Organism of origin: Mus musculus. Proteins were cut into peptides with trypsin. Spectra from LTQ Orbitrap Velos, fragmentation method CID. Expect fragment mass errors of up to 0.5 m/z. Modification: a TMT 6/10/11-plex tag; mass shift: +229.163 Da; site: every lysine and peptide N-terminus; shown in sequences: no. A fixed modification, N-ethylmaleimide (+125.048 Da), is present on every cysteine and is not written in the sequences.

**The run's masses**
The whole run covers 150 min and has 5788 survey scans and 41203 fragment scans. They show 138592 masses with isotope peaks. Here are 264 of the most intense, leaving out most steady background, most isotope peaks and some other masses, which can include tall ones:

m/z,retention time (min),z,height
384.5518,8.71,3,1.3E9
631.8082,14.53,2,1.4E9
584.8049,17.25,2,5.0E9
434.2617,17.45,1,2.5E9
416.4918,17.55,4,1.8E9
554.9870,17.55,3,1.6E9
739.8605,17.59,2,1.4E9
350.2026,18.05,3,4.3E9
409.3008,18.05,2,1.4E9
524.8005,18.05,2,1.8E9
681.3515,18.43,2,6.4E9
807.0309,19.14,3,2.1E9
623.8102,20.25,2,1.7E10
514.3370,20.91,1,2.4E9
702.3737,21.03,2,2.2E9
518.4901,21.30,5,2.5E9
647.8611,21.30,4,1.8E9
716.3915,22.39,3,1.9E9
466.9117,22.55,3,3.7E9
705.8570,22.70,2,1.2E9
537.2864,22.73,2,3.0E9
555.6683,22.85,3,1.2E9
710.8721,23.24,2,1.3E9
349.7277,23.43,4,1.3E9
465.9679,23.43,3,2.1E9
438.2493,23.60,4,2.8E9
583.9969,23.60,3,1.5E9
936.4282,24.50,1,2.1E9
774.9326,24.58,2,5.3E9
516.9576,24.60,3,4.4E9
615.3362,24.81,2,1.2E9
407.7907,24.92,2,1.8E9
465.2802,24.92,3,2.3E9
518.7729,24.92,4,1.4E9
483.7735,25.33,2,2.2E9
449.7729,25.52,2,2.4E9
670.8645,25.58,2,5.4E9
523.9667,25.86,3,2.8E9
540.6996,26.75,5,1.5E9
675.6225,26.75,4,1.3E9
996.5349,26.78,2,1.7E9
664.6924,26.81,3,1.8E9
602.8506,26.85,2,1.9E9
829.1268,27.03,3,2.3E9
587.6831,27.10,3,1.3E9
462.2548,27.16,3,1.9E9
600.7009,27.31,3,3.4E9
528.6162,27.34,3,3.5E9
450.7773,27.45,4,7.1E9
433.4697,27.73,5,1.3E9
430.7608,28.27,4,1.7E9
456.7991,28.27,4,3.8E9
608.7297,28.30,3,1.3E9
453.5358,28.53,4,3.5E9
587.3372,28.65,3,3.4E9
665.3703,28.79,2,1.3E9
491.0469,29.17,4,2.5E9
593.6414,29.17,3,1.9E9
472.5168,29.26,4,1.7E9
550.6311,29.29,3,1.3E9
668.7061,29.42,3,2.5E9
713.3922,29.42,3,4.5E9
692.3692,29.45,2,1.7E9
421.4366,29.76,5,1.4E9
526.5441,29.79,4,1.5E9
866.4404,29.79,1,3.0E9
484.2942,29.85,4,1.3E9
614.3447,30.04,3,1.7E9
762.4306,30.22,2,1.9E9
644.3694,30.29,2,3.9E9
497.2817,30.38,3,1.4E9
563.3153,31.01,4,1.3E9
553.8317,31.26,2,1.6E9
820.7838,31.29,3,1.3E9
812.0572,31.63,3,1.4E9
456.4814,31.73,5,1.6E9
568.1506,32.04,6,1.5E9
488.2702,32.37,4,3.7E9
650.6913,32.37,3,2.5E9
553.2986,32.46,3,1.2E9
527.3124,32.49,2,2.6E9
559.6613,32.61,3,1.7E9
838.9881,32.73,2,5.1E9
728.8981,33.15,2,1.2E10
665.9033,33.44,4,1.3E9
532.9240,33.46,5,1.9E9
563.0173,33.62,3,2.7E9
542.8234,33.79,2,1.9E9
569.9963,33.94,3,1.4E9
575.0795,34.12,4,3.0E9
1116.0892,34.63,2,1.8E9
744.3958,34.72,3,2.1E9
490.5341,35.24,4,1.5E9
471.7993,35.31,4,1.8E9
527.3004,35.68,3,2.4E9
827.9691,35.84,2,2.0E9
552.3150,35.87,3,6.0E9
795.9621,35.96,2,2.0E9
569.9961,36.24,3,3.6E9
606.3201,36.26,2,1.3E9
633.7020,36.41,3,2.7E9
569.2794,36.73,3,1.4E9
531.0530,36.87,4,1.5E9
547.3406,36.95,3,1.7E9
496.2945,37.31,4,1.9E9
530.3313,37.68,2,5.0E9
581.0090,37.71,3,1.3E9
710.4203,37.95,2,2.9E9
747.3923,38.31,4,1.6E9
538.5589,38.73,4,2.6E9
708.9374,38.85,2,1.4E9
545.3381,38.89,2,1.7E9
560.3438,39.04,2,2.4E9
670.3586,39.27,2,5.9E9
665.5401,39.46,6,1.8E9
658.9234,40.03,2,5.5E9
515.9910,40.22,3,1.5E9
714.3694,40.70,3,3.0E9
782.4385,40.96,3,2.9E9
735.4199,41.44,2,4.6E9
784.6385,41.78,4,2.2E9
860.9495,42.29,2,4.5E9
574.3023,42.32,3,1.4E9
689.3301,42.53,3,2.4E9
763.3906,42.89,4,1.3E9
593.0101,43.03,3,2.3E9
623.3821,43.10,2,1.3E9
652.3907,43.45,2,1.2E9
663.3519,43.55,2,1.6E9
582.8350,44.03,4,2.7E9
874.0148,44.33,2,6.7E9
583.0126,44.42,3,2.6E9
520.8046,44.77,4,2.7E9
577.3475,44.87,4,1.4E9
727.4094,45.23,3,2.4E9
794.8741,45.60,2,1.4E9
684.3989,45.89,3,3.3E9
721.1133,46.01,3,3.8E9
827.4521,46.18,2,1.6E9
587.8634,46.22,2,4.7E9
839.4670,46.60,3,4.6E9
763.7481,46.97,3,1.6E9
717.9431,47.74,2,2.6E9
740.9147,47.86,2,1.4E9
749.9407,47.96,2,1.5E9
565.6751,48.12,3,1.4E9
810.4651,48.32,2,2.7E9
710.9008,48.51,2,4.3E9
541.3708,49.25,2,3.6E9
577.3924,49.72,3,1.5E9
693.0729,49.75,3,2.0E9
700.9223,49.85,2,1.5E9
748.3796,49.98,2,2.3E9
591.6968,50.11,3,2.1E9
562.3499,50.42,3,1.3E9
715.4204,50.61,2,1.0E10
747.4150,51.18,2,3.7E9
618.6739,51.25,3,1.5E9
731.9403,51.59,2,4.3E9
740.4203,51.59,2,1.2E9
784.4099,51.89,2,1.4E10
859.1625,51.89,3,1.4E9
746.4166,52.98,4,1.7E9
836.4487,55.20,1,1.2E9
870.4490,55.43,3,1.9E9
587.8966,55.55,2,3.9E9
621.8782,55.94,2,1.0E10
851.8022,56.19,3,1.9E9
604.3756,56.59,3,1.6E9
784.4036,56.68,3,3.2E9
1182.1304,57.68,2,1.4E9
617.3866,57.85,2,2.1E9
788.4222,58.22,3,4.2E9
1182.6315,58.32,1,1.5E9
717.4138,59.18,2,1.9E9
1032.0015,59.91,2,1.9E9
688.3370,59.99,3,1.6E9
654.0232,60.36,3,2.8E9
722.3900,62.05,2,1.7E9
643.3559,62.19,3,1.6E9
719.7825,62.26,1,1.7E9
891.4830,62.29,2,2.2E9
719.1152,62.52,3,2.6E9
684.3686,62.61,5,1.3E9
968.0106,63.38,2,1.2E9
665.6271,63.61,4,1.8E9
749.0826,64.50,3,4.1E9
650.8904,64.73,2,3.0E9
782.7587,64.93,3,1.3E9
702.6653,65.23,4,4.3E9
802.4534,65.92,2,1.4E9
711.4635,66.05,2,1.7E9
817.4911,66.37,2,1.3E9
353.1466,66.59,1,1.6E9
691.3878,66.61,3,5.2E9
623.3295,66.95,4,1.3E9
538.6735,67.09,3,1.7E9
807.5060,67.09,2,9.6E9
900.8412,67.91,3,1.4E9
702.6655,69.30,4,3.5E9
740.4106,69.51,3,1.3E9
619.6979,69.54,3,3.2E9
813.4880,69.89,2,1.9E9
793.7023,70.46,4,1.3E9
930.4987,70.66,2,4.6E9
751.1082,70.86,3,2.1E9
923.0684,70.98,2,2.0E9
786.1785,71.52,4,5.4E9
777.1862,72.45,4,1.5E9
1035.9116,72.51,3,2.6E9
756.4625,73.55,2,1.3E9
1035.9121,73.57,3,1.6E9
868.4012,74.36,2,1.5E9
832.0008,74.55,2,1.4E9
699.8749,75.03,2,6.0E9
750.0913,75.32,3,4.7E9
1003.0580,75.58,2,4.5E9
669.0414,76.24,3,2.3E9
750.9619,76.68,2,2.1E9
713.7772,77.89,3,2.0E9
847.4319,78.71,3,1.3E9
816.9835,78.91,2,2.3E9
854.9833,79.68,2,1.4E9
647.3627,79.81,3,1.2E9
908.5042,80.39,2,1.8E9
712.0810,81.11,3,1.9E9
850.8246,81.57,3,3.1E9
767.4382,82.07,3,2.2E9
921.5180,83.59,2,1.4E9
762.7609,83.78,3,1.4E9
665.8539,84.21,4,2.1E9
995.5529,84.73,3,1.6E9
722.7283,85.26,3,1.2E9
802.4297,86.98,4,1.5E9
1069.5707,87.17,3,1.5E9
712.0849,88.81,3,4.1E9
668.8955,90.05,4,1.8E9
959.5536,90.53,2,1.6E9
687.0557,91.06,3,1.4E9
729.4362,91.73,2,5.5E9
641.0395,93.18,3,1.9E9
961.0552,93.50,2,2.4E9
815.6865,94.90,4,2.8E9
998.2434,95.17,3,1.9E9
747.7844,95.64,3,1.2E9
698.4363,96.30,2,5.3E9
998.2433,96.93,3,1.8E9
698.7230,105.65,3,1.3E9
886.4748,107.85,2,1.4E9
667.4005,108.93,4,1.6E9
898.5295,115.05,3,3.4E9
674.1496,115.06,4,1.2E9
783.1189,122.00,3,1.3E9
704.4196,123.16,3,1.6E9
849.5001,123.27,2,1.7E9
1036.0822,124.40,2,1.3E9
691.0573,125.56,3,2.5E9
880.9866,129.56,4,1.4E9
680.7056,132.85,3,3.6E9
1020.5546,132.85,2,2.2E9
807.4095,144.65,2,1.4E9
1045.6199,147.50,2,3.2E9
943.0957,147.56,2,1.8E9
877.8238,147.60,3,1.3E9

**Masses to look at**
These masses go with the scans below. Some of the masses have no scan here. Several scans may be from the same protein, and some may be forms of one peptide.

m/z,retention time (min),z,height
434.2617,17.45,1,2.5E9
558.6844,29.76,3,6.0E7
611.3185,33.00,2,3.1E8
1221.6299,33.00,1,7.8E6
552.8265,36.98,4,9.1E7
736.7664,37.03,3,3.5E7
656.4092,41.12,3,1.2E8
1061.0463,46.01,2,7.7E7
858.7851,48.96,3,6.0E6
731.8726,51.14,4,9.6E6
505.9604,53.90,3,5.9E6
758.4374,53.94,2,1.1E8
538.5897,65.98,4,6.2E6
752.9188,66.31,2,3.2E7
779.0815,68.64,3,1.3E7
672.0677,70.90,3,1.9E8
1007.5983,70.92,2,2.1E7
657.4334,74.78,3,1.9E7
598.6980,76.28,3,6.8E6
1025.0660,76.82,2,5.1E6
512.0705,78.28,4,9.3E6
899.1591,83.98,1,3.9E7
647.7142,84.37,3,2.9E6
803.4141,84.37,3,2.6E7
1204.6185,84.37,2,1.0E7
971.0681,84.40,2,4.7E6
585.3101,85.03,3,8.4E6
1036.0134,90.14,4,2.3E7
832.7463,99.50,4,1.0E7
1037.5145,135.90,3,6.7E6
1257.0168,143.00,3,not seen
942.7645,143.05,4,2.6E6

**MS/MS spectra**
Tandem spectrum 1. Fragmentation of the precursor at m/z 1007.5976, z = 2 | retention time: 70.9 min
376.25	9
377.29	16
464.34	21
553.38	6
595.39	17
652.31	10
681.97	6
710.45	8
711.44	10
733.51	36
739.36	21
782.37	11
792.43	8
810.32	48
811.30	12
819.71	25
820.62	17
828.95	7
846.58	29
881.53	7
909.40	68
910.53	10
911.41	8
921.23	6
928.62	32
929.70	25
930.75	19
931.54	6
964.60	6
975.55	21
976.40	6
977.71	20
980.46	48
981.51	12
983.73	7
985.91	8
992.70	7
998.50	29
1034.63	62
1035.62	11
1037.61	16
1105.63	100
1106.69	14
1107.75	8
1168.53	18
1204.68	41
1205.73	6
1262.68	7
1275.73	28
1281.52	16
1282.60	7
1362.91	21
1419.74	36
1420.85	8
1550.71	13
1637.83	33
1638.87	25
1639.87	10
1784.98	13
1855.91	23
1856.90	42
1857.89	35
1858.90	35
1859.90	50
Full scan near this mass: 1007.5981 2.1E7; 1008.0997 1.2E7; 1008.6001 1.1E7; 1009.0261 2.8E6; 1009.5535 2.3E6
Best hit: FSMGSAVAGMLKK 99%
Source protein: Complex I assembly factor ACAD9, mitochondrial (Acad9, Q8JZN5)
What each peak is:
- y_1, 376.25
- b_1, 377.29
- b_2, 464.34
- y_6(2+), 553.38
- b_3, 595.39
- b_4, 652.31
- y_9(2+), 681.97
- y_10(2+), 710.45
- a_5, 711.44
- y_2, 733.51
- b_5, 739.36
- a_6, 782.37
- b_6-H2O, 792.43
- b_6, 810.32
- b_6 13C, 811.30
- y_3, 846.58
- a_7, 881.53
- b_7, 909.40
- b_7 13C, 910.53
- y_4, 977.71
- b_8, 980.46
- b_8 13C, 981.51
- precursor-H2O(2+), 998.50
- y_5, 1034.63
- y_5 13C, 1035.62
- b_9, 1037.61
- y_6, 1105.63
- y_6 13C, 1106.69
- b_10, 1168.53
- y_7, 1204.68
- y_7 13C, 1205.73
- y_8, 1275.73
- b_11, 1281.52
- b_11 13C, 1282.60
- y_9, 1362.91
- y_10, 1419.74
- y_10 13C, 1420.85
- y_12, 1637.83
- b_12, 1638.87
- b_12 13C, 1639.87

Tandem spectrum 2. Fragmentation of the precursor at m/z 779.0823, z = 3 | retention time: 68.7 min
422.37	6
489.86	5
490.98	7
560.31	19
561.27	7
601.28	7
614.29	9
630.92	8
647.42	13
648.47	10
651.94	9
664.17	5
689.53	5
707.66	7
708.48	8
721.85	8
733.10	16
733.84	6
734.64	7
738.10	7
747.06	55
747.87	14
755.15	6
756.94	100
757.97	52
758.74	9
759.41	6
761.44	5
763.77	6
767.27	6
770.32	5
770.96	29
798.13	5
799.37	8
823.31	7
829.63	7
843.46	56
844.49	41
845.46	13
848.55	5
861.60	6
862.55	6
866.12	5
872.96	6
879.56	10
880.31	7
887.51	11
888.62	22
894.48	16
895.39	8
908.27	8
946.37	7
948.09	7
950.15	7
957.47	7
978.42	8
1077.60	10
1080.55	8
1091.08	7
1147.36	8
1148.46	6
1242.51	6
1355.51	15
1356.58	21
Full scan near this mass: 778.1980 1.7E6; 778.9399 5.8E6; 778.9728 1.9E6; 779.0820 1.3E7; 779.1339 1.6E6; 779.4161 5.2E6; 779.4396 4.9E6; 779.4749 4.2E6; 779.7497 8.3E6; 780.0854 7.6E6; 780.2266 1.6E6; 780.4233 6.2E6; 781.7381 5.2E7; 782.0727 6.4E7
Best hit: LVGDACTCLHPVSPSK 90%
Source protein: Superkiller complex protein 3 (Skic3, F8VPK0)
What each peak is:
- y_3, 560.31
- y_3 13C, 561.27
- b_4, 614.29
- y_4, 647.42
- b_10(2+), 747.06
- y_6, 843.46
- y_12(2+), 861.60
- b_13-H2O(2+), 879.56
- b_13(2+), 888.62
- b_8, 1242.51
- b_9, 1355.51

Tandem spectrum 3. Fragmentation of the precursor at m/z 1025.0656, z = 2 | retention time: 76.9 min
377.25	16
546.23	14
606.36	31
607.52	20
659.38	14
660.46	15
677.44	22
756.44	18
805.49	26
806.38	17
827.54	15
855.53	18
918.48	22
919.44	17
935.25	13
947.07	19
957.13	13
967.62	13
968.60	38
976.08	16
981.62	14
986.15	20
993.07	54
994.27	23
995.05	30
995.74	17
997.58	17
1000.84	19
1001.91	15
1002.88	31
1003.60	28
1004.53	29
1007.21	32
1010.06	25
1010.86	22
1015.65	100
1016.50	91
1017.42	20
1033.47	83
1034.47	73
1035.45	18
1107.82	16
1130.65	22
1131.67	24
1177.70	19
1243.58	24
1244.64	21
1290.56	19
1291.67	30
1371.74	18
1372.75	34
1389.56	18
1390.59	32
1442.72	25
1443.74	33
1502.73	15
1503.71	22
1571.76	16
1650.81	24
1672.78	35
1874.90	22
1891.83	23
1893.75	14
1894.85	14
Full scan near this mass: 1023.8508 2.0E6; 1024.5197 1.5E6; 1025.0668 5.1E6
Best hit: FTQAQLDSGLVLFSHR picked at isotope +1 95%
Source protein: Chondroitin sulfate proteoglycan 4 (Cspg4, Q8VHY0)
What each peak is:
- b_1, 377.25
- y_4, 546.23
- b_3, 606.36
- y_5 or b_4-H2O, 659.38
- b_4-NH3, 660.46
- b_4, 677.44
- b_5, 805.49
- b_5 13C, 806.38
- b_6, 918.48
- y_9-H2O, 997.58
- b_7, 1033.47
- y_10, 1130.65
- b_9, 1177.70
- y_11, 1243.58
- y_11 13C, 1244.64
- b_10, 1290.56
- y_12, 1371.74
- b_11-NH3, 1372.75
- b_11, 1389.56
- y_13, 1442.72
- b_12, 1502.73

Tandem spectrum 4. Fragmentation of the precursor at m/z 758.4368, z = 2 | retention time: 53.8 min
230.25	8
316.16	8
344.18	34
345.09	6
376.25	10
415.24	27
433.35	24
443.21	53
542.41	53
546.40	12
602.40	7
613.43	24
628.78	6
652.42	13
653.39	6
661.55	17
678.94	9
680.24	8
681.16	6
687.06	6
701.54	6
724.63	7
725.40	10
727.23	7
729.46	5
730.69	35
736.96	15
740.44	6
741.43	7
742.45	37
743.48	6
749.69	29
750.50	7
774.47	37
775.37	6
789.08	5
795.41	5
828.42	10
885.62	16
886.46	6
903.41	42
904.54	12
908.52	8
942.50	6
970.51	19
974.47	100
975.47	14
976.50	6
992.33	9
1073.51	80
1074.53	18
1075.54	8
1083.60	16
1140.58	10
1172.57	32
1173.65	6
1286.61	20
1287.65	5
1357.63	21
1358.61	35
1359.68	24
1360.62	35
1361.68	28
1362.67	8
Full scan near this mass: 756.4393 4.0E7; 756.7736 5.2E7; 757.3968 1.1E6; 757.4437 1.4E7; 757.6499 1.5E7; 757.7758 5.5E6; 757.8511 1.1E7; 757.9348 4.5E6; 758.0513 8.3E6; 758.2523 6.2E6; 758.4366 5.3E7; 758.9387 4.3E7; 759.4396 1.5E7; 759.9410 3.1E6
Best hit: NVVAECLGK 99%
Source protein: Cullin-associated NEDD8-dissociated protein 1 (Cand1, Q6ZQ38)
What each peak is:
- a_1, 316.16
- b_1, 344.18
- y_1, 376.25
- a_2 or y_2-H2O, 415.24
- y_2, 433.35
- b_2, 443.21
- b_3, 542.41
- y_3, 546.40
- b_4, 613.43
- b_5-NH3, 725.40
- b_5, 742.45
- b_5 13C, 743.48
- precursor-H2O(2+), 749.69
- y_4, 774.47
- y_4 13C, 775.37
- y_5, 903.41
- y_5 13C, 904.54
- a_6, 942.50
- b_6, 970.51
- y_6, 974.47
- y_6 13C, 975.47
- y_7, 1073.51
- y_7 13C, 1074.53
- b_7, 1083.60
- b_8, 1140.58
- y_8, 1172.57
- y_8 13C, 1173.65

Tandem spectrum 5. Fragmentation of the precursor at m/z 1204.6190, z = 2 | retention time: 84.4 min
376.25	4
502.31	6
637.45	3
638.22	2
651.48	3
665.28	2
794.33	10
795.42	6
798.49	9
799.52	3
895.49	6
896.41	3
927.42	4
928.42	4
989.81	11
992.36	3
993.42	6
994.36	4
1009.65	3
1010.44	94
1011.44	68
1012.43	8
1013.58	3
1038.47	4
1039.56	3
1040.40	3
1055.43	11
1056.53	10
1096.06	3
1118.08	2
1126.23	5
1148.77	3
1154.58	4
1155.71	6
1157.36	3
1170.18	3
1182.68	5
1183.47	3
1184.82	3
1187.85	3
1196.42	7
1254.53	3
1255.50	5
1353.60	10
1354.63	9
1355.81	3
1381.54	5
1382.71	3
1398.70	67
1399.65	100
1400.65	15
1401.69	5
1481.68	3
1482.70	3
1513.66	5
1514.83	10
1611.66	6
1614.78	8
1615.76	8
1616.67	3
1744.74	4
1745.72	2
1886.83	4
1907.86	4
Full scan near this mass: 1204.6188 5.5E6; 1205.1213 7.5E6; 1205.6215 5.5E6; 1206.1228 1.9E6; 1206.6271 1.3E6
Best hit: SANYETDPFVQEFQFK 99%
Source protein: Protein argonaute-3 (Ago3, Q8CJF9)
What each peak is:
- y_1, 376.25
- b_3, 502.31
- a_4, 637.45
- b_4, 665.28
- b_5, 794.33
- b_5 13C, 795.42
- y_4, 798.49
- y_4 13C, 799.52
- b_6, 895.49
- b_6 13C, 896.41
- y_5, 927.42
- b_7-H2O, 992.36
- b_7-NH3, 993.42
- b_7-NH3 13C, 994.36
- b_7, 1010.44
- b_7 13C, 1011.44
- y_6-NH3, 1038.47
- y_6-NH3 13C, 1039.56
- y_6, 1055.43
- y_7, 1154.58
- b_9, 1254.53
- b_10, 1353.60
- b_10 13C, 1354.63
- y_9, 1398.70
- b_11, 1481.68
- b_11 13C, 1482.70
- y_10, 1513.66
- y_11, 1614.78
- y_11 13C, 1615.76

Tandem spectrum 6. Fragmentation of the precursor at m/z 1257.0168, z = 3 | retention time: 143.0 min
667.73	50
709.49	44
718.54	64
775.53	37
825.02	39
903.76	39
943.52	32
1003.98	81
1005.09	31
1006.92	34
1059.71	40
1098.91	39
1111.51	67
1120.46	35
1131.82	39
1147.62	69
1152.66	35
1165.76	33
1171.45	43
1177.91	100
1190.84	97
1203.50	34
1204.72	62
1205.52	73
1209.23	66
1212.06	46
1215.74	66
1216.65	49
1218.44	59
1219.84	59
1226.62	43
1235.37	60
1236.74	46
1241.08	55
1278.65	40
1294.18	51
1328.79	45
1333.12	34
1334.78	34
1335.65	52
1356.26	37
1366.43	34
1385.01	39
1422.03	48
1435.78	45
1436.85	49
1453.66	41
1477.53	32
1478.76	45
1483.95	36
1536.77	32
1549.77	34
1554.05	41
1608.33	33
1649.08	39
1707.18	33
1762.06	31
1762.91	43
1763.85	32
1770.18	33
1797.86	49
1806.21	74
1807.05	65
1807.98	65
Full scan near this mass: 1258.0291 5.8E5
Best hit: VKEYQVETIVDTLCTNMLSDKEQLR picked at isotope +1 20%; or IGM[+15.9949]DGSGRSIIVDTKITWPNGLTVDYVTER picked at isotope +1 10%; or VKEYQVETIVDTLCTNMLSDKEQ[+0.9840]LR 5%
Source protein: Cullin-associated NEDD8-dissociated protein 1 (Cand1, Q6ZQ38), if the peptide is right
What each peak is, assuming the first:
- b_8(2+), 718.54
- y_14(2+), 1003.98
- b_18(2+), 1333.12
- b_7, 1334.78
- b_8, 1435.78
- b_8 13C, 1436.85
- y_22(2+), 1477.53
- b_11, 1762.91
- b_11 13C, 1763.85
- b_24(2+), 1797.86

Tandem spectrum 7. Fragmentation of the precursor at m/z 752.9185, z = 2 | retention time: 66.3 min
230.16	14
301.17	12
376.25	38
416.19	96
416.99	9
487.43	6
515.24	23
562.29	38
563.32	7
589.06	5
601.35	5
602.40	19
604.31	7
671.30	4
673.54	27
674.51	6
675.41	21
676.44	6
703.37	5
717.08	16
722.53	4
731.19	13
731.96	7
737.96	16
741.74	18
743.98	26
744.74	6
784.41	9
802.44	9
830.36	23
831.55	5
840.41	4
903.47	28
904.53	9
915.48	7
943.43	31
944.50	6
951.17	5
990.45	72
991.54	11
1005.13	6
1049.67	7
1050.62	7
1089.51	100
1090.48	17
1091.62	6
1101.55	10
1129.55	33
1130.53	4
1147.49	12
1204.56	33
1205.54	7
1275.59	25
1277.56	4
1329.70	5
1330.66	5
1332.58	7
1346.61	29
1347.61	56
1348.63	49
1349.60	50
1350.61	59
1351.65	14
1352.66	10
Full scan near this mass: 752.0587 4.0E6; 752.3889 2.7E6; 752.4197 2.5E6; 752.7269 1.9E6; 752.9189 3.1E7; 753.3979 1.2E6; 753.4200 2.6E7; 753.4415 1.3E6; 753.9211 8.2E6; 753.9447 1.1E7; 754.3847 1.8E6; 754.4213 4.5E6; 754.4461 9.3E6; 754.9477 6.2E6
Best hit: ADVSCLWK 99%
Source protein: Superkiller complex protein 3 (Skic3, F8VPK0)
What each peak is:
- b_1, 301.17
- y_1, 376.25
- b_2, 416.19
- b_3, 515.24
- y_2, 562.29
- y_2 13C, 563.32
- b_4, 602.40
- y_3, 675.41
- y_3 13C, 676.44
- precursor-H2O(2+), 743.98
- b_5, 830.36
- b_5 13C, 831.55
- y_4, 903.47
- y_4 13C, 904.53
- a_6, 915.48
- b_6, 943.43
- b_6 13C, 944.50
- y_5, 990.45
- y_5 13C, 991.54
- y_6, 1089.51
- y_6 13C, 1090.48
- a_7, 1101.55
- b_7, 1129.55
- b_7 13C, 1130.53
- y_7, 1204.56
- y_7 13C, 1205.54

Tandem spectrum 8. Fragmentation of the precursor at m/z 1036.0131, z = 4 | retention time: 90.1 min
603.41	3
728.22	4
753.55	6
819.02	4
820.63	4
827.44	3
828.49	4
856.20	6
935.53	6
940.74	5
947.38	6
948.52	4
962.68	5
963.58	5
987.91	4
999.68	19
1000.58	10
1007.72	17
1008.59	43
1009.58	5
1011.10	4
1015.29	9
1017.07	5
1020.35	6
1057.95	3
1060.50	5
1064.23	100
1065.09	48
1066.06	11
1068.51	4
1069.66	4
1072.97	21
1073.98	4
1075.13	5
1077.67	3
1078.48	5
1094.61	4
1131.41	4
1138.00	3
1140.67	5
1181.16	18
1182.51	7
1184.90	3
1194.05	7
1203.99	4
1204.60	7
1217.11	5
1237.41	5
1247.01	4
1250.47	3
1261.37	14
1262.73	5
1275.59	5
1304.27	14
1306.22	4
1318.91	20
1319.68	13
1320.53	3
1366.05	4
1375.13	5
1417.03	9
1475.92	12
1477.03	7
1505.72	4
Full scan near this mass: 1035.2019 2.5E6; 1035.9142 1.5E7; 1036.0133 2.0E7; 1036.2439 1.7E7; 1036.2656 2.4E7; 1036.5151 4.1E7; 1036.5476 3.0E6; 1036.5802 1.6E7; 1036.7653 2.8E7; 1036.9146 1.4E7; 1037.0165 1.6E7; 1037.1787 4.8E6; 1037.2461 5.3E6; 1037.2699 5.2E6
Best hit: SPPNAGYLVMVSHGASAEEPPSLDPVQSFSQEAVNSGR 90%
Source protein: Chondroitin sulfate proteoglycan 4 (Cspg4, Q8VHY0)
What each peak is:
- y_6, 603.41
- y_9, 947.38
- y_9 13C, 948.52
- y_19(2+), 1007.72
- b_19(2+), 1064.23
- y_20(2+), 1072.97
- y_10, 1094.61
- b_22(2+), 1204.60
- b_23(2+), 1261.37
- b_24(2+), 1318.91
- b_26(2+), 1417.03
- y_14, 1505.72

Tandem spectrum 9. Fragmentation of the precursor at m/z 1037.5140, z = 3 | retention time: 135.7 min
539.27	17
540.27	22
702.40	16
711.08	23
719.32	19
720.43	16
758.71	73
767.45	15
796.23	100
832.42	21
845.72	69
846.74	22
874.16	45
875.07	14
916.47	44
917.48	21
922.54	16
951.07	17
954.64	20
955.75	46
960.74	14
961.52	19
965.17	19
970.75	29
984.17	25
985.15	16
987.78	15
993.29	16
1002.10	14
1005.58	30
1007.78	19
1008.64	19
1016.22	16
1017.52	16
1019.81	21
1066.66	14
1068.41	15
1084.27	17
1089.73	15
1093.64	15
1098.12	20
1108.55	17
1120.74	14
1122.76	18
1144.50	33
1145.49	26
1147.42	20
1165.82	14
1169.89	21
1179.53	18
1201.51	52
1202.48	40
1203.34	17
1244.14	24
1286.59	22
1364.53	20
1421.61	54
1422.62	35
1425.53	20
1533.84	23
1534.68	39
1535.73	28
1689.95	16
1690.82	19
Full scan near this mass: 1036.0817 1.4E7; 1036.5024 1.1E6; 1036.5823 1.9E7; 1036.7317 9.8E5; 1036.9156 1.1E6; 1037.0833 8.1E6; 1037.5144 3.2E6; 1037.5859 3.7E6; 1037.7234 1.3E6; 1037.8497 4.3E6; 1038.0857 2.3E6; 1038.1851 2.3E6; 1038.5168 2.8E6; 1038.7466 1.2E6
Best hit: DFNLLEQTETLGVGYGCPEDSLISR 99%
Source protein: Laminin subunit alpha-4 (Lama4, P97927)
What each peak is:
- y_12-H2O(2+) or b_4-NH3, 702.40
- b_4, 719.32
- b_12(2+), 796.23
- b_5, 832.42
- b_13(2+) or y_15(2+), 845.72
- b_14(2+), 874.16
- y_8, 916.47
- y_8 13C, 917.48
- b_15(2+), 955.75
- b_6, 961.52
- b_16(2+), 984.17
- y_19-H2O(2+), 1066.66
- b_17(2+), 1098.12
- y_9, 1144.50
- y_9 13C, 1145.49
- y_10, 1201.51
- y_10 13C, 1202.48
- y_22-H2O(2+), 1244.14
- y_11, 1364.53
- y_12, 1421.61
- y_12 13C, 1422.62
- b_11, 1533.84
- b_13, 1689.95
- y_15, 1690.82

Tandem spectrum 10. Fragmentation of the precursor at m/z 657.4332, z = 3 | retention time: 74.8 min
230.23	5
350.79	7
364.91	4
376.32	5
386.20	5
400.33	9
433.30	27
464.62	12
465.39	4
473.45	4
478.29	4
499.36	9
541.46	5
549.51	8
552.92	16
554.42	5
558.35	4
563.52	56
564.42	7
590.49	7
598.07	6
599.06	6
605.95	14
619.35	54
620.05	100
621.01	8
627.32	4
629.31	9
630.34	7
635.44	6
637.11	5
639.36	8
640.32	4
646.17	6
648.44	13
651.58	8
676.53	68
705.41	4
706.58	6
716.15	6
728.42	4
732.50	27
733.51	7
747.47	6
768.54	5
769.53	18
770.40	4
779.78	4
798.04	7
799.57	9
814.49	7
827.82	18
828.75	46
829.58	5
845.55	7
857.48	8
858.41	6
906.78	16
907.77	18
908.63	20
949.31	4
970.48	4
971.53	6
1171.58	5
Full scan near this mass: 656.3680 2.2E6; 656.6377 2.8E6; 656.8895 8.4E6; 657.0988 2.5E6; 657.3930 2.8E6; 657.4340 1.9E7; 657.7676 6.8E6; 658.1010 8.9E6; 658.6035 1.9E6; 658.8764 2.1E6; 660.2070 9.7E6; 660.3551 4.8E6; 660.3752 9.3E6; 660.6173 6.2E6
Best hit: IKVPTQIIWGK 99%
Source protein: Monoacylglycerol lipase ABHD6 (Abhd6, Q8R2Y0)
What each peak is:
- b_2(2+), 350.79
- y_1, 376.32
- b_3(2+), 400.33
- y_2, 433.30
- b_5(2+), 499.36
- b_6(2+), 563.52
- y_3, 619.35
- b_7(2+), 620.05
- b_8(2+), 676.53
- y_4, 732.50
- y_4 13C, 733.51
- b_9(2+), 769.53
- b_10(2+), 798.04
- b_3, 799.57
- y_10(2+), 814.49
- y_5, 845.55
- y_8, 1171.58

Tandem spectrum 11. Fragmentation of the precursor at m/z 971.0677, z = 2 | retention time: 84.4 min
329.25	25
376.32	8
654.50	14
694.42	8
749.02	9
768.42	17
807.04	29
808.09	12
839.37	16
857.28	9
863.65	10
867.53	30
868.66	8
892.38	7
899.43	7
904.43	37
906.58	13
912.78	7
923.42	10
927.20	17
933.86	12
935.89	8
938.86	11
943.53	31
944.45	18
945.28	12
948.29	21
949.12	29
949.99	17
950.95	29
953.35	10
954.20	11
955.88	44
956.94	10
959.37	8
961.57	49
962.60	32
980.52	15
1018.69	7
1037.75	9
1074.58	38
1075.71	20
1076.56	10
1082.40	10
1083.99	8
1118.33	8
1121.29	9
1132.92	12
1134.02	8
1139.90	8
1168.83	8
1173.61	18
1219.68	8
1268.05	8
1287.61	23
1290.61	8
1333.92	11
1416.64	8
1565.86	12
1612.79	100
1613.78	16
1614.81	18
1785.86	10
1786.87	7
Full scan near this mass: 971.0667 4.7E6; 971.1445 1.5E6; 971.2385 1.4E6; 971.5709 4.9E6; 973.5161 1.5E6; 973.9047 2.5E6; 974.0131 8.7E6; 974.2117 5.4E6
Best hit: VPVENVLGE[-18.0106]VGGGFK 85%
Source protein: Complex I assembly factor ACAD9, mitochondrial (Acad9, Q8JZN5)
What each peak is:
- b_1, 329.25
- y_1, 376.32
- b_4, 654.50
- y_5, 694.42
- b_5, 768.42
- y_14(2+), 807.04
- b_6, 867.53
- b_6 13C, 868.66
- y_7, 904.43
- y_8-H2O, 943.53
- y_8, 961.57
- y_8 13C, 962.60
- b_7, 980.52
- y_9, 1074.58
- y_9 13C, 1075.71
- y_10, 1173.61
- a_10, 1219.68
- y_11, 1287.61
- y_12, 1416.64
- b_14, 1565.86
- y_14, 1612.79
- y_14 13C, 1613.78

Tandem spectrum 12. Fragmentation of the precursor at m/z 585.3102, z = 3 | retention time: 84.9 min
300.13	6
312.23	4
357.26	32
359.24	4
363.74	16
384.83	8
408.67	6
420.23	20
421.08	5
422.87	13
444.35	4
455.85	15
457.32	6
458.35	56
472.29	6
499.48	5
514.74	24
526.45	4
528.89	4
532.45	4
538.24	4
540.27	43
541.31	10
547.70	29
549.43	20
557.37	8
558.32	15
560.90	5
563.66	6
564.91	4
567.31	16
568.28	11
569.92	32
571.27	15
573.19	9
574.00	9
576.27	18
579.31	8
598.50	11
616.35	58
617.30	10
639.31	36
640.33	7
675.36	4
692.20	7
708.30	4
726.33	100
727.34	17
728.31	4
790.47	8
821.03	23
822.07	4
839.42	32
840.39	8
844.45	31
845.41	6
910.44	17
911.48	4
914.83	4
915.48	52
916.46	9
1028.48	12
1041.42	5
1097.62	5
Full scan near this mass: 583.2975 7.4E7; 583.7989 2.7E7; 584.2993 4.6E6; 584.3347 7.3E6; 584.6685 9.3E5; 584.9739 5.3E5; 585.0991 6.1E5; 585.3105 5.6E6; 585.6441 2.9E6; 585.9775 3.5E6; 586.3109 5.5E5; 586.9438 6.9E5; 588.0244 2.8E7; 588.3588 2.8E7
Best hit: WSLPMALSVCHR 99%
Source protein: Succinate dehydrogenase cytochrome b560 subunit, mitochondrial (Sdhc, Q9CZB0)
What each peak is:
- y_2, 312.23
- b_4(2+), 357.26
- y_5(2+), 363.74
- y_6(2+), 420.23
- b_5(2+), 422.87
- y_7(2+), 455.85
- b_6(2+), 458.35
- b_7(2+), 514.74
- y_3, 540.27
- y_3 13C, 541.31
- b_8-H2O(2+), 549.43
- b_8(2+), 558.32
- y_9(2+), 569.92
- b_3, 616.35
- b_3 13C, 617.30
- y_4, 639.31
- y_4 13C, 640.33
- y_5-H2O, 708.30
- y_5, 726.33
- y_5 13C, 727.34
- b_11(2+), 790.47
- y_6, 839.42
- y_6 13C, 840.39
- b_5, 844.45
- b_5 13C, 845.41
- y_7, 910.44
- y_7 13C, 911.48
- b_6, 915.48
- b_6 13C, 916.46
- b_7, 1028.48
- y_8, 1041.42
- b_8-H2O, 1097.62

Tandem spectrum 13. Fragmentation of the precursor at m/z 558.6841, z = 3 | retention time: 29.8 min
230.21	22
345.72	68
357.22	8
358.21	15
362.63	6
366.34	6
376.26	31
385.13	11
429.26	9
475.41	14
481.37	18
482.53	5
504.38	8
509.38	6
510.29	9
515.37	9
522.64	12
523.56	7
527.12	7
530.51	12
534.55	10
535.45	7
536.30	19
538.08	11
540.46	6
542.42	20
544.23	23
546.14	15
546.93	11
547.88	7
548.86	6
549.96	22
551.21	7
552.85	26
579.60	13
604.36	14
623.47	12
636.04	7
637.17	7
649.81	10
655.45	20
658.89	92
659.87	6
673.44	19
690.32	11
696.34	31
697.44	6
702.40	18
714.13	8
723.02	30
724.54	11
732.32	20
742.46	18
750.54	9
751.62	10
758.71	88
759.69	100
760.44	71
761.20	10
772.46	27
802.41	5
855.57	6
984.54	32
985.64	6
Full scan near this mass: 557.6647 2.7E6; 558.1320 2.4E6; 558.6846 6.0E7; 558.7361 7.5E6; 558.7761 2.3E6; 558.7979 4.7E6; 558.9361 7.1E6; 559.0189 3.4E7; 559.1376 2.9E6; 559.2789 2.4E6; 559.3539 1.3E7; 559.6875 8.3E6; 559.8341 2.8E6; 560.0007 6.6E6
Best hit: QALLSLEGTRK 99%
Source protein: Chondroitin sulfate proteoglycan 4 (Cspg4, Q8VHY0)
What each peak is:
- y_4(2+), 345.72
- b_1, 358.21
- b_5-H2O(2+), 362.63
- y_1, 376.26
- b_2, 429.26
- y_7(2+), 510.29
- y_2-NH3, 515.37
- b_3, 542.42
- precursor-H2O(3+), 552.85
- y_9(2+), 623.47
- b_10(2+) or y_10-H2O(2+), 649.81
- b_4, 655.45
- y_10(2+), 658.89
- y_4-NH3, 673.44
- y_4, 690.32
- b_5, 742.46
- y_5-NH3, 802.41
- b_6, 855.57
- b_7, 984.54
- b_7 13C, 985.64

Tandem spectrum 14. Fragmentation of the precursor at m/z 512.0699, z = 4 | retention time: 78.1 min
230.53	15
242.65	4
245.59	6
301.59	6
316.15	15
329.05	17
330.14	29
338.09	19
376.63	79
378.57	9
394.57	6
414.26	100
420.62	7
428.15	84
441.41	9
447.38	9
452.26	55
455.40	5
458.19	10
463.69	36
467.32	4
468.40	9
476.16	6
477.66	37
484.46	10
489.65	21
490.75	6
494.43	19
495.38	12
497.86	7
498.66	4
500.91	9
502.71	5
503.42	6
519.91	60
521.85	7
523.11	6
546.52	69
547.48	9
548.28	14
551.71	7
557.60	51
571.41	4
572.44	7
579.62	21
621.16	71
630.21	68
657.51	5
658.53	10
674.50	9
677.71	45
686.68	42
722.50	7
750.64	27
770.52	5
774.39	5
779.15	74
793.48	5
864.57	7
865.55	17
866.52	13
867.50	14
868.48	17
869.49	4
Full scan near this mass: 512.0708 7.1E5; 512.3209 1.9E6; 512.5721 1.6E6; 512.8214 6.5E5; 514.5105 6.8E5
Best hit: ALSRM[+15.9949]LNARQLGLK 75%
Source protein: DNA polymerase zeta catalytic subunit (Rev3l, Q61493), if the peptide is right
What each peak is:
- y_1, 376.63
- y_2, 489.65
- y_2 13C, 490.75
- b_11(3+), 500.91
- b_12(3+), 519.91
- y_3, 546.52
- y_3 13C, 547.48
- b_13(3+), 557.60
- b_9-H2O(2+) or y_9(2+), 621.16
- b_9(2+), 630.21
- b_4, 657.51
- b_11(2+), 750.64
- b_12(2+), 779.15

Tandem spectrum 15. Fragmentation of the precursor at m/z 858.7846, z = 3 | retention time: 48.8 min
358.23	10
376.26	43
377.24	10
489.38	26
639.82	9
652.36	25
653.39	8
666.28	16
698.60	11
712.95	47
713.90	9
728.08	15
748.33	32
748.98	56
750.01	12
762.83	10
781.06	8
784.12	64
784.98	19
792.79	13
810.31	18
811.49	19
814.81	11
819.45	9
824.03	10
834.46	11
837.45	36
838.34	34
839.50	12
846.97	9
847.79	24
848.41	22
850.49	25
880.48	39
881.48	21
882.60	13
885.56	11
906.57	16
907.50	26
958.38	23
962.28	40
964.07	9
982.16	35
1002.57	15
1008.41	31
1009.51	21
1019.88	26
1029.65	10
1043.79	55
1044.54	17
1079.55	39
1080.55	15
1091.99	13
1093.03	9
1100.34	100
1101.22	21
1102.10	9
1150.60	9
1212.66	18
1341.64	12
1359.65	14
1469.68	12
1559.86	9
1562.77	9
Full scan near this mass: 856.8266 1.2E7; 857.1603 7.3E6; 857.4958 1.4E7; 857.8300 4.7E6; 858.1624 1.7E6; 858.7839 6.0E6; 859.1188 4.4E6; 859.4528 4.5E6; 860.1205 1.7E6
Best hit: LHEQLTESEQAAQCYIK 99%
Source protein: Cell division cycle protein 23 homolog (Cdc23, Q8BGZ4)
What each peak is:
- y_1-H2O, 358.23
- y_1, 376.26
- y_1 13C, 377.24
- y_2, 489.38
- y_8(2+) or b_9-H2O(2+), 639.82
- y_3, 652.36
- y_3 13C, 653.39
- b_10(2+), 712.95
- b_11(2+) or y_10(2+), 748.33
- b_12(2+), 784.12
- b_13(2+), 847.79
- b_5, 850.49
- y_4, 880.48
- y_4 13C, 881.48
- b_14(2+), 962.28
- y_5, 1008.41
- y_5 13C, 1009.51
- b_15(2+), 1043.79
- y_6, 1079.55
- b_16(2+), 1100.34
- y_7, 1150.60

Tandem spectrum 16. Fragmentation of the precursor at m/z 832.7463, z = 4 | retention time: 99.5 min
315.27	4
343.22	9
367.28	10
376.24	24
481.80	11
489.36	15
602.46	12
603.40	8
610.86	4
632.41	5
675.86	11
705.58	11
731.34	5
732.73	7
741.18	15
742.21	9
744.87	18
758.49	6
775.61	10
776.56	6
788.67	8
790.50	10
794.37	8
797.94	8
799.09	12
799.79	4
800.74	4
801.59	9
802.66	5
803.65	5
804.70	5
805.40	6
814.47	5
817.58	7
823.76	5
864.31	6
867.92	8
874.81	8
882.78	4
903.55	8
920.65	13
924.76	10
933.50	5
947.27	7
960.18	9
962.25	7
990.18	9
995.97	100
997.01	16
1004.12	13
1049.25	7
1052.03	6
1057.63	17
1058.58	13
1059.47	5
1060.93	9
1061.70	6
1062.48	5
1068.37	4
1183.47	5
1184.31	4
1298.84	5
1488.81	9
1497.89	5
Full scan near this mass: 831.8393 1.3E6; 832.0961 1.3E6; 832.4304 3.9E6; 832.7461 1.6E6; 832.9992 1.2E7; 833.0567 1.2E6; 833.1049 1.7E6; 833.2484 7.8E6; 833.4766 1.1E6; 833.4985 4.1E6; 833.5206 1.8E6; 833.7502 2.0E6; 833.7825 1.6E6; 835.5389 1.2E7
Best hit: IPAVVVEKDAVFIPAGWDNDKK 99%
Source protein: Cytoplasmic dynein 1 light intermediate chain 1 (Dync1li1, Q8R1Q8)
What each peak is:
- a_1, 315.27
- b_1, 343.22
- y_2(2+), 367.28
- y_1, 376.24
- y_4(2+), 481.80
- y_6(2+), 632.41
- b_9(2+), 705.58
- b_10(2+), 741.18
- y_9(2+), 744.87
- b_11(2+) or b_6-H2O, 790.50
- y_15(3+), 797.94
- y_10(2+), 801.59
- b_12(2+), 864.31
- b_13(2+), 920.65
- y_12(2+), 924.76
- y_13(2+) or b_14-H2O(2+), 960.18
- y_21(3+) or b_15-H2O(2+), 995.97
- y_9, 1488.81

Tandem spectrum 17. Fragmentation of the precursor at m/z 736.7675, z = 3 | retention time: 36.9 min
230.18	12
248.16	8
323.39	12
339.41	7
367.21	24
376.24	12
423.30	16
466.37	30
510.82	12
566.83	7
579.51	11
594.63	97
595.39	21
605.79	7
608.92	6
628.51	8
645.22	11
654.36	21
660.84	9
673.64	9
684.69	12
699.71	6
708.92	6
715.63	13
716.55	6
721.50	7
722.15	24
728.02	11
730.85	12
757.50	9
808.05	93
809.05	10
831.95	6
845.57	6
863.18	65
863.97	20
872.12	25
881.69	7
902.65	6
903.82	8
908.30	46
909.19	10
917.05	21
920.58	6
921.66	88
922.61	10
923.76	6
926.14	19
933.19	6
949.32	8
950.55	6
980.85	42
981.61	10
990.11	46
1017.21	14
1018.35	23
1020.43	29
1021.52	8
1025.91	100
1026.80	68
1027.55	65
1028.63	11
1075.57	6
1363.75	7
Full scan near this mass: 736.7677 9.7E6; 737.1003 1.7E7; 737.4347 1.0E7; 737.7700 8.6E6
Best hit: HVQPTLDLTEAELRK 99%
Source protein: Chondroitin sulfate proteoglycan 4 (Cspg4, Q8VHY0)
What each peak is:
- y_3(2+), 323.39
- a_1, 339.41
- b_1, 367.21
- y_1, 376.24
- y_5(2+), 423.30
- b_2, 466.37
- b_7(2+), 510.82
- y_8(2+) or b_3, 594.63
- y_3-NH3, 628.51
- precursor-H2O(3+), 730.85
- y_4-NH3, 757.50
- y_12(2+), 808.05
- y_5, 845.57
- y_13-H2O(2+), 863.18
- y_13(2+), 872.12
- b_14-H2O(2+), 908.30
- b_14(2+), 917.05
- y_14(2+), 921.66
- b_7, 1020.43
- b_7 13C, 1021.52
- y_7, 1075.57
- b_10, 1363.75

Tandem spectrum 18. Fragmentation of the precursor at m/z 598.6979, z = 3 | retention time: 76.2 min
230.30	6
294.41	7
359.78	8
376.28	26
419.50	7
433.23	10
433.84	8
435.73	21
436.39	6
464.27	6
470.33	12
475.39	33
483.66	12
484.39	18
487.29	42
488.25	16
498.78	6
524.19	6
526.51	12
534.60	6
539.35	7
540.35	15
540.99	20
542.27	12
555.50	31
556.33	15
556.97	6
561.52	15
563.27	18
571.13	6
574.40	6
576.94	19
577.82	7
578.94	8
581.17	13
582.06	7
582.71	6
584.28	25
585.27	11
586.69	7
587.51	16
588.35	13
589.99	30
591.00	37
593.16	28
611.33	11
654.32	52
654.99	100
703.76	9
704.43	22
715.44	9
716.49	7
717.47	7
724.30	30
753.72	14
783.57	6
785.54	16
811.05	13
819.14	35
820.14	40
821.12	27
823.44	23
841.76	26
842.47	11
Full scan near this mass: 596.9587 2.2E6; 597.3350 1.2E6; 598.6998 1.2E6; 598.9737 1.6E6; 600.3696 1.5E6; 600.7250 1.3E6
Best hit: KMFTLLDVVNR 99%
Source protein: Chondroitin sulfate proteoglycan 4 (Cspg4, Q8VHY0)
What each peak is:
- b_1(2+), 294.41
- b_2(2+), 359.78
- b_3(2+), 433.23
- y_4, 487.29
- y_4 13C, 488.25
- b_5(2+), 540.35
- b_1, 587.51
- b_7(2+), 654.32
- b_8(2+), 704.43
- y_6, 715.44
- b_9(2+), 753.72

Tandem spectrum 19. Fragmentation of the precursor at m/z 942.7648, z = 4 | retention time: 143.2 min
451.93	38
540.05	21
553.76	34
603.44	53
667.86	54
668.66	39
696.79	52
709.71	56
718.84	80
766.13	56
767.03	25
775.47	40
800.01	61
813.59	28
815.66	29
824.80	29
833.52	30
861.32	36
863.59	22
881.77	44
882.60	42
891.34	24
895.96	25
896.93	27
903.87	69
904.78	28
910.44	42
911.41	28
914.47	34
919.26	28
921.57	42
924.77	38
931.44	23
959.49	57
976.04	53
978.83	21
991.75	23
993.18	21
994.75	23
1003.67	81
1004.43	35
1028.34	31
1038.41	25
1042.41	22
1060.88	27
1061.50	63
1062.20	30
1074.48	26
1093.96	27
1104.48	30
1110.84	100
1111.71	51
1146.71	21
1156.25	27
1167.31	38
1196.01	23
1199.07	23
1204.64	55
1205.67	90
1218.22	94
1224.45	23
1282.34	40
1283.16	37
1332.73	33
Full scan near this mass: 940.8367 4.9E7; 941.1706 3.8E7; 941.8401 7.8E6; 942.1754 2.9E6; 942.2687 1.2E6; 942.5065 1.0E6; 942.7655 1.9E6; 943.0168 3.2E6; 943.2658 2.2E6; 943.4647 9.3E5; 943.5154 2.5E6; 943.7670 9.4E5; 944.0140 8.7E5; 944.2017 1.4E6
Best hit: VKEYQVETIVDTLCTNMLSDKEQLR 99%
Source protein: Cullin-associated NEDD8-dissociated protein 1 (Cand1, Q6ZQ38)
What each peak is:
- b_6(2+), 603.44
- b_7(2+), 667.86
- b_3, 815.66
- b_10(2+), 824.80
- y_12(2+), 896.93
- y_14-H2O(2+), 994.75
- y_14(2+), 1003.67
- y_23(3+), 1028.34
- y_15(2+), 1061.50
- y_7, 1104.48
- y_16(2+), 1110.84
- y_17(2+), 1167.31
- b_6, 1205.67
- y_19(2+), 1282.34
- b_18(2+), 1332.73

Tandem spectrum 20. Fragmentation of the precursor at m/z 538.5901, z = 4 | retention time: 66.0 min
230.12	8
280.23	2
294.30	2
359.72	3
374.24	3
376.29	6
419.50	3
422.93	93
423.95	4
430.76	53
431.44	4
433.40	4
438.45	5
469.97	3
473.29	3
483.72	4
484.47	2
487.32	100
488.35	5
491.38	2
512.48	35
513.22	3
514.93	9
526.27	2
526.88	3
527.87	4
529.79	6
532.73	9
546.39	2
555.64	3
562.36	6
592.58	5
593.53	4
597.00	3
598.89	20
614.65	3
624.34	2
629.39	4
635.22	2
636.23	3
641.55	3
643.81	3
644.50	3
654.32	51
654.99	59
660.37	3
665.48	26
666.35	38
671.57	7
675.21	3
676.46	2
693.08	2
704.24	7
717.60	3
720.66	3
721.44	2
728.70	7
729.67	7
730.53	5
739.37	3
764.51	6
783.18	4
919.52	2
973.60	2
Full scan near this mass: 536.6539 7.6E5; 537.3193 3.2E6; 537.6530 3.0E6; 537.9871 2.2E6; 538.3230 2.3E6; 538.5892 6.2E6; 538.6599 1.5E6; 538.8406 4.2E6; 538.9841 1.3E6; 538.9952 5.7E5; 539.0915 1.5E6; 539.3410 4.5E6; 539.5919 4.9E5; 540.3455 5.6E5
Best hit: KMFTLLDVVNRK 99%
Source protein: Chondroitin sulfate proteoglycan 4 (Cspg4, Q8VHY0)
What each peak is:
- y_1, 376.29
- y_5(2+), 422.93
- b_6(2+), 597.00
- b_7(2+), 654.32
- y_10(2+), 717.60

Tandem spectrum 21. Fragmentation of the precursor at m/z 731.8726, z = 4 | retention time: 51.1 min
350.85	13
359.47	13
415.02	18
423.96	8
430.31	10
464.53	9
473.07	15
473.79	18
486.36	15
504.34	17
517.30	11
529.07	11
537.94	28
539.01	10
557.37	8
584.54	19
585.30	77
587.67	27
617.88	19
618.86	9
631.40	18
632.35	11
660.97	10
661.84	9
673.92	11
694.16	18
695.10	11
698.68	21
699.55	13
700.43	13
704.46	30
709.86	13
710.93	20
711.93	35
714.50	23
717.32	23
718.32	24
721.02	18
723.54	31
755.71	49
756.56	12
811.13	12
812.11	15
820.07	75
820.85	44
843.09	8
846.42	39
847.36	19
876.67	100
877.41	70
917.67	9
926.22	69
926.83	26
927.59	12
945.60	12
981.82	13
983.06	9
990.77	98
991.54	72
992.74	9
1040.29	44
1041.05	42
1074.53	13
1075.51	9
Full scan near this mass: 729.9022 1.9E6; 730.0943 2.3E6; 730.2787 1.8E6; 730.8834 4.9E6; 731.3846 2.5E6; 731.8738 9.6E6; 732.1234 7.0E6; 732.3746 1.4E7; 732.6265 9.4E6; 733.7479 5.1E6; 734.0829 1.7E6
Best hit: SISNSQVEVLENCGHSVVMERPR 99%
Source protein: Monoacylglycerol lipase ABHD6 (Abhd6, Q8R2Y0)
What each peak is:
- b_2, 430.31
- b_3, 517.30
- y_4, 557.37
- b_4, 631.40
- y_11(2+), 698.68
- b_5-H2O, 700.43
- b_5, 718.32
- y_12(2+), 755.71
- y_13(2+), 820.07
- b_6, 846.42
- b_6 13C, 847.36
- y_14(2+), 876.67
- y_15(2+), 926.22
- b_7, 945.60
- y_16(2+), 990.77
- y_17(2+), 1040.29
- b_8, 1074.53
- b_8 13C, 1075.51

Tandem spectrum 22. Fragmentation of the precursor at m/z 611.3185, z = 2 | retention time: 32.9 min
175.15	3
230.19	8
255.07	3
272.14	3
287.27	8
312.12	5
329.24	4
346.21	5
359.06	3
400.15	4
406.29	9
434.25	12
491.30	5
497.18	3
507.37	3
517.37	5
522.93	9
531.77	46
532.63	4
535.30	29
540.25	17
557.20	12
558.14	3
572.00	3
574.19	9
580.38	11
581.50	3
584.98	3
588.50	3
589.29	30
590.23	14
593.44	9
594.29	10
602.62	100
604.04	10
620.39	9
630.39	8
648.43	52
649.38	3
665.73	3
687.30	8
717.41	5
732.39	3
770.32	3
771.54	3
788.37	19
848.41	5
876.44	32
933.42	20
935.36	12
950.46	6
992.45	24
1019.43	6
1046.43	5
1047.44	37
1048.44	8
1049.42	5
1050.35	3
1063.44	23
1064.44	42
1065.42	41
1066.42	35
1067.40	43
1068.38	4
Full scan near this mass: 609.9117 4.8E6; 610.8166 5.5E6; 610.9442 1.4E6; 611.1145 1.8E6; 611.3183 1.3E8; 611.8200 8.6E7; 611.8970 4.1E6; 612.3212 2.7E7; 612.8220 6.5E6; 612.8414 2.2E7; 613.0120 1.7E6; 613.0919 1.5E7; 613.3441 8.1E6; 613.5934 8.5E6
Best hit: GFTICGNR 99%
Source protein: NADH dehydrogenase [ubiquinone] 1 alpha subcomplex assembly factor 3 (Ndufaf3, Q9JKL4)
What each peak is:
- y_1, 175.15
- y_2-NH3, 272.14
- b_1, 287.27
- y_3-NH3, 329.24
- y_3, 346.21
- a_2, 406.29
- b_2, 434.25
- a_3, 507.37
- b_3-H2O, 517.37
- b_3, 535.30
- y_4-NH3, 557.20
- y_4-NH3 13C, 558.14
- y_4, 574.19
- precursor-H2O(2+), 602.62
- a_4, 620.39
- b_4-H2O, 630.39
- b_4, 648.43
- b_4 13C, 649.38
- y_5, 687.30
- y_6-H2O, 770.32
- y_6, 788.37
- a_5, 848.41
- b_5, 876.44
- b_6, 933.42
- y_7, 935.36
- b_7, 1047.44
- b_7 13C, 1048.44

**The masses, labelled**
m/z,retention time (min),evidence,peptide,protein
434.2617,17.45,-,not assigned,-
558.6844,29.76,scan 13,QALLSLEGTRK,Cspg4
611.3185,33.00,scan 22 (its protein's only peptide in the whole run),GFTICGNR,Ndufaf3 (rests on one peptide)
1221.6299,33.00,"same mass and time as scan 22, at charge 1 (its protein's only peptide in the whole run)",GFTICGNR,Ndufaf3 (rests on one peptide)
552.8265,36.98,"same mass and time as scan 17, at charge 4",HVQPTLDLTEAELRK,Cspg4
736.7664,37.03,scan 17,HVQPTLDLTEAELRK,Cspg4
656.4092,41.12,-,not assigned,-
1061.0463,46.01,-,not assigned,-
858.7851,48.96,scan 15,LHEQLTESEQAAQCYIK,Cdc23
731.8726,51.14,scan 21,SISNSQVEVLENCGHSVVMERPR,Abhd6
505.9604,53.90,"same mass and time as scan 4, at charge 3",NVVAECLGK,Cand1
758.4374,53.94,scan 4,NVVAECLGK,Cand1
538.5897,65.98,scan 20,KMFTLLDVVNRK,Cspg4
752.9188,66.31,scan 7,ADVSCLWK,Skic3
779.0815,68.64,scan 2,LVGDACTCLHPVSPSK,Skic3
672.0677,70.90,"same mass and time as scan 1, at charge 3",FSMGSAVAGMLKK,Acad9
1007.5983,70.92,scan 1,FSMGSAVAGMLKK,Acad9
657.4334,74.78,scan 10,IKVPTQIIWGK,Abhd6
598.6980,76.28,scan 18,KMFTLLDVVNR,Cspg4
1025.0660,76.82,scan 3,FTQAQLDSGLVLFSHR picked at isotope +1,Cspg4
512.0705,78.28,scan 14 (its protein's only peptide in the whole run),ALSRM[+15.9949]LNARQLGLK (uncertain),"Rev3l, if the peptide is right (rests on one peptide)"
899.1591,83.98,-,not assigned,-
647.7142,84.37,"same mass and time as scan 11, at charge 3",VPVENVLGE[-18.0106]VGGGFK,Acad9
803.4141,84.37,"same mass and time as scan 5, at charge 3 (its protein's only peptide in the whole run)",SANYETDPFVQEFQFK,Ago3 (rests on one peptide)
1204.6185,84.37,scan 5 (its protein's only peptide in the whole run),SANYETDPFVQEFQFK,Ago3 (rests on one peptide)
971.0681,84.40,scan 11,VPVENVLGE[-18.0106]VGGGFK,Acad9
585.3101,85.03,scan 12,WSLPMALSVCHR,Sdhc
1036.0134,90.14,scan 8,SPPNAGYLVMVSHGASAEEPPSLDPVQSFSQEAVNSGR,Cspg4
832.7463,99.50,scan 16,IPAVVVEKDAVFIPAGWDNDKK,Dync1li1
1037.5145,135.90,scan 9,DFNLLEQTETLGVGYGCPEDSLISR,Lama4
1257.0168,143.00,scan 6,VKEYQVETIVDTLCTNMLSDKEQLR picked at isotope +1 (only a guess),"Cand1, if the peptide is right"
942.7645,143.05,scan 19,VKEYQVETIVDTLCTNMLSDKEQLR,Cand1

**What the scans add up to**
- Scans 1 and 11: 2 peptides of Complex I assembly factor ACAD9, mitochondrial (Acad9, Q8JZN5). These scans cover residues 284-298 and 309-321 of its 625 residues.
- Scans 2 and 7: 2 peptides of Superkiller complex protein 3 (Skic3, F8VPK0). These scans cover residues 711-734 of its 1563 residues.
- Scans 3, 8, 13, 17, 18 and 20: 6 peptides of Chondroitin sulfate proteoglycan 4 (Cspg4, Q8VHY0). These scans cover residues 452-466, 493-504, 1285-1322, 1539-1554 and 1584-1594 of its 2327 residues.
- Scans 4 and 19: 2 peptides of Cullin-associated NEDD8-dissociated protein 1 (Cand1, Q6ZQ38). These scans cover residues 79-103 and 949-957 of its 1230 residues. Scan 6 may belong here too.
- Scans 10 and 21: 2 peptides of Monoacylglycerol lipase ABHD6 (Abhd6, Q8R2Y0). These scans cover residues 266-276 and 292-314 of its 336 residues.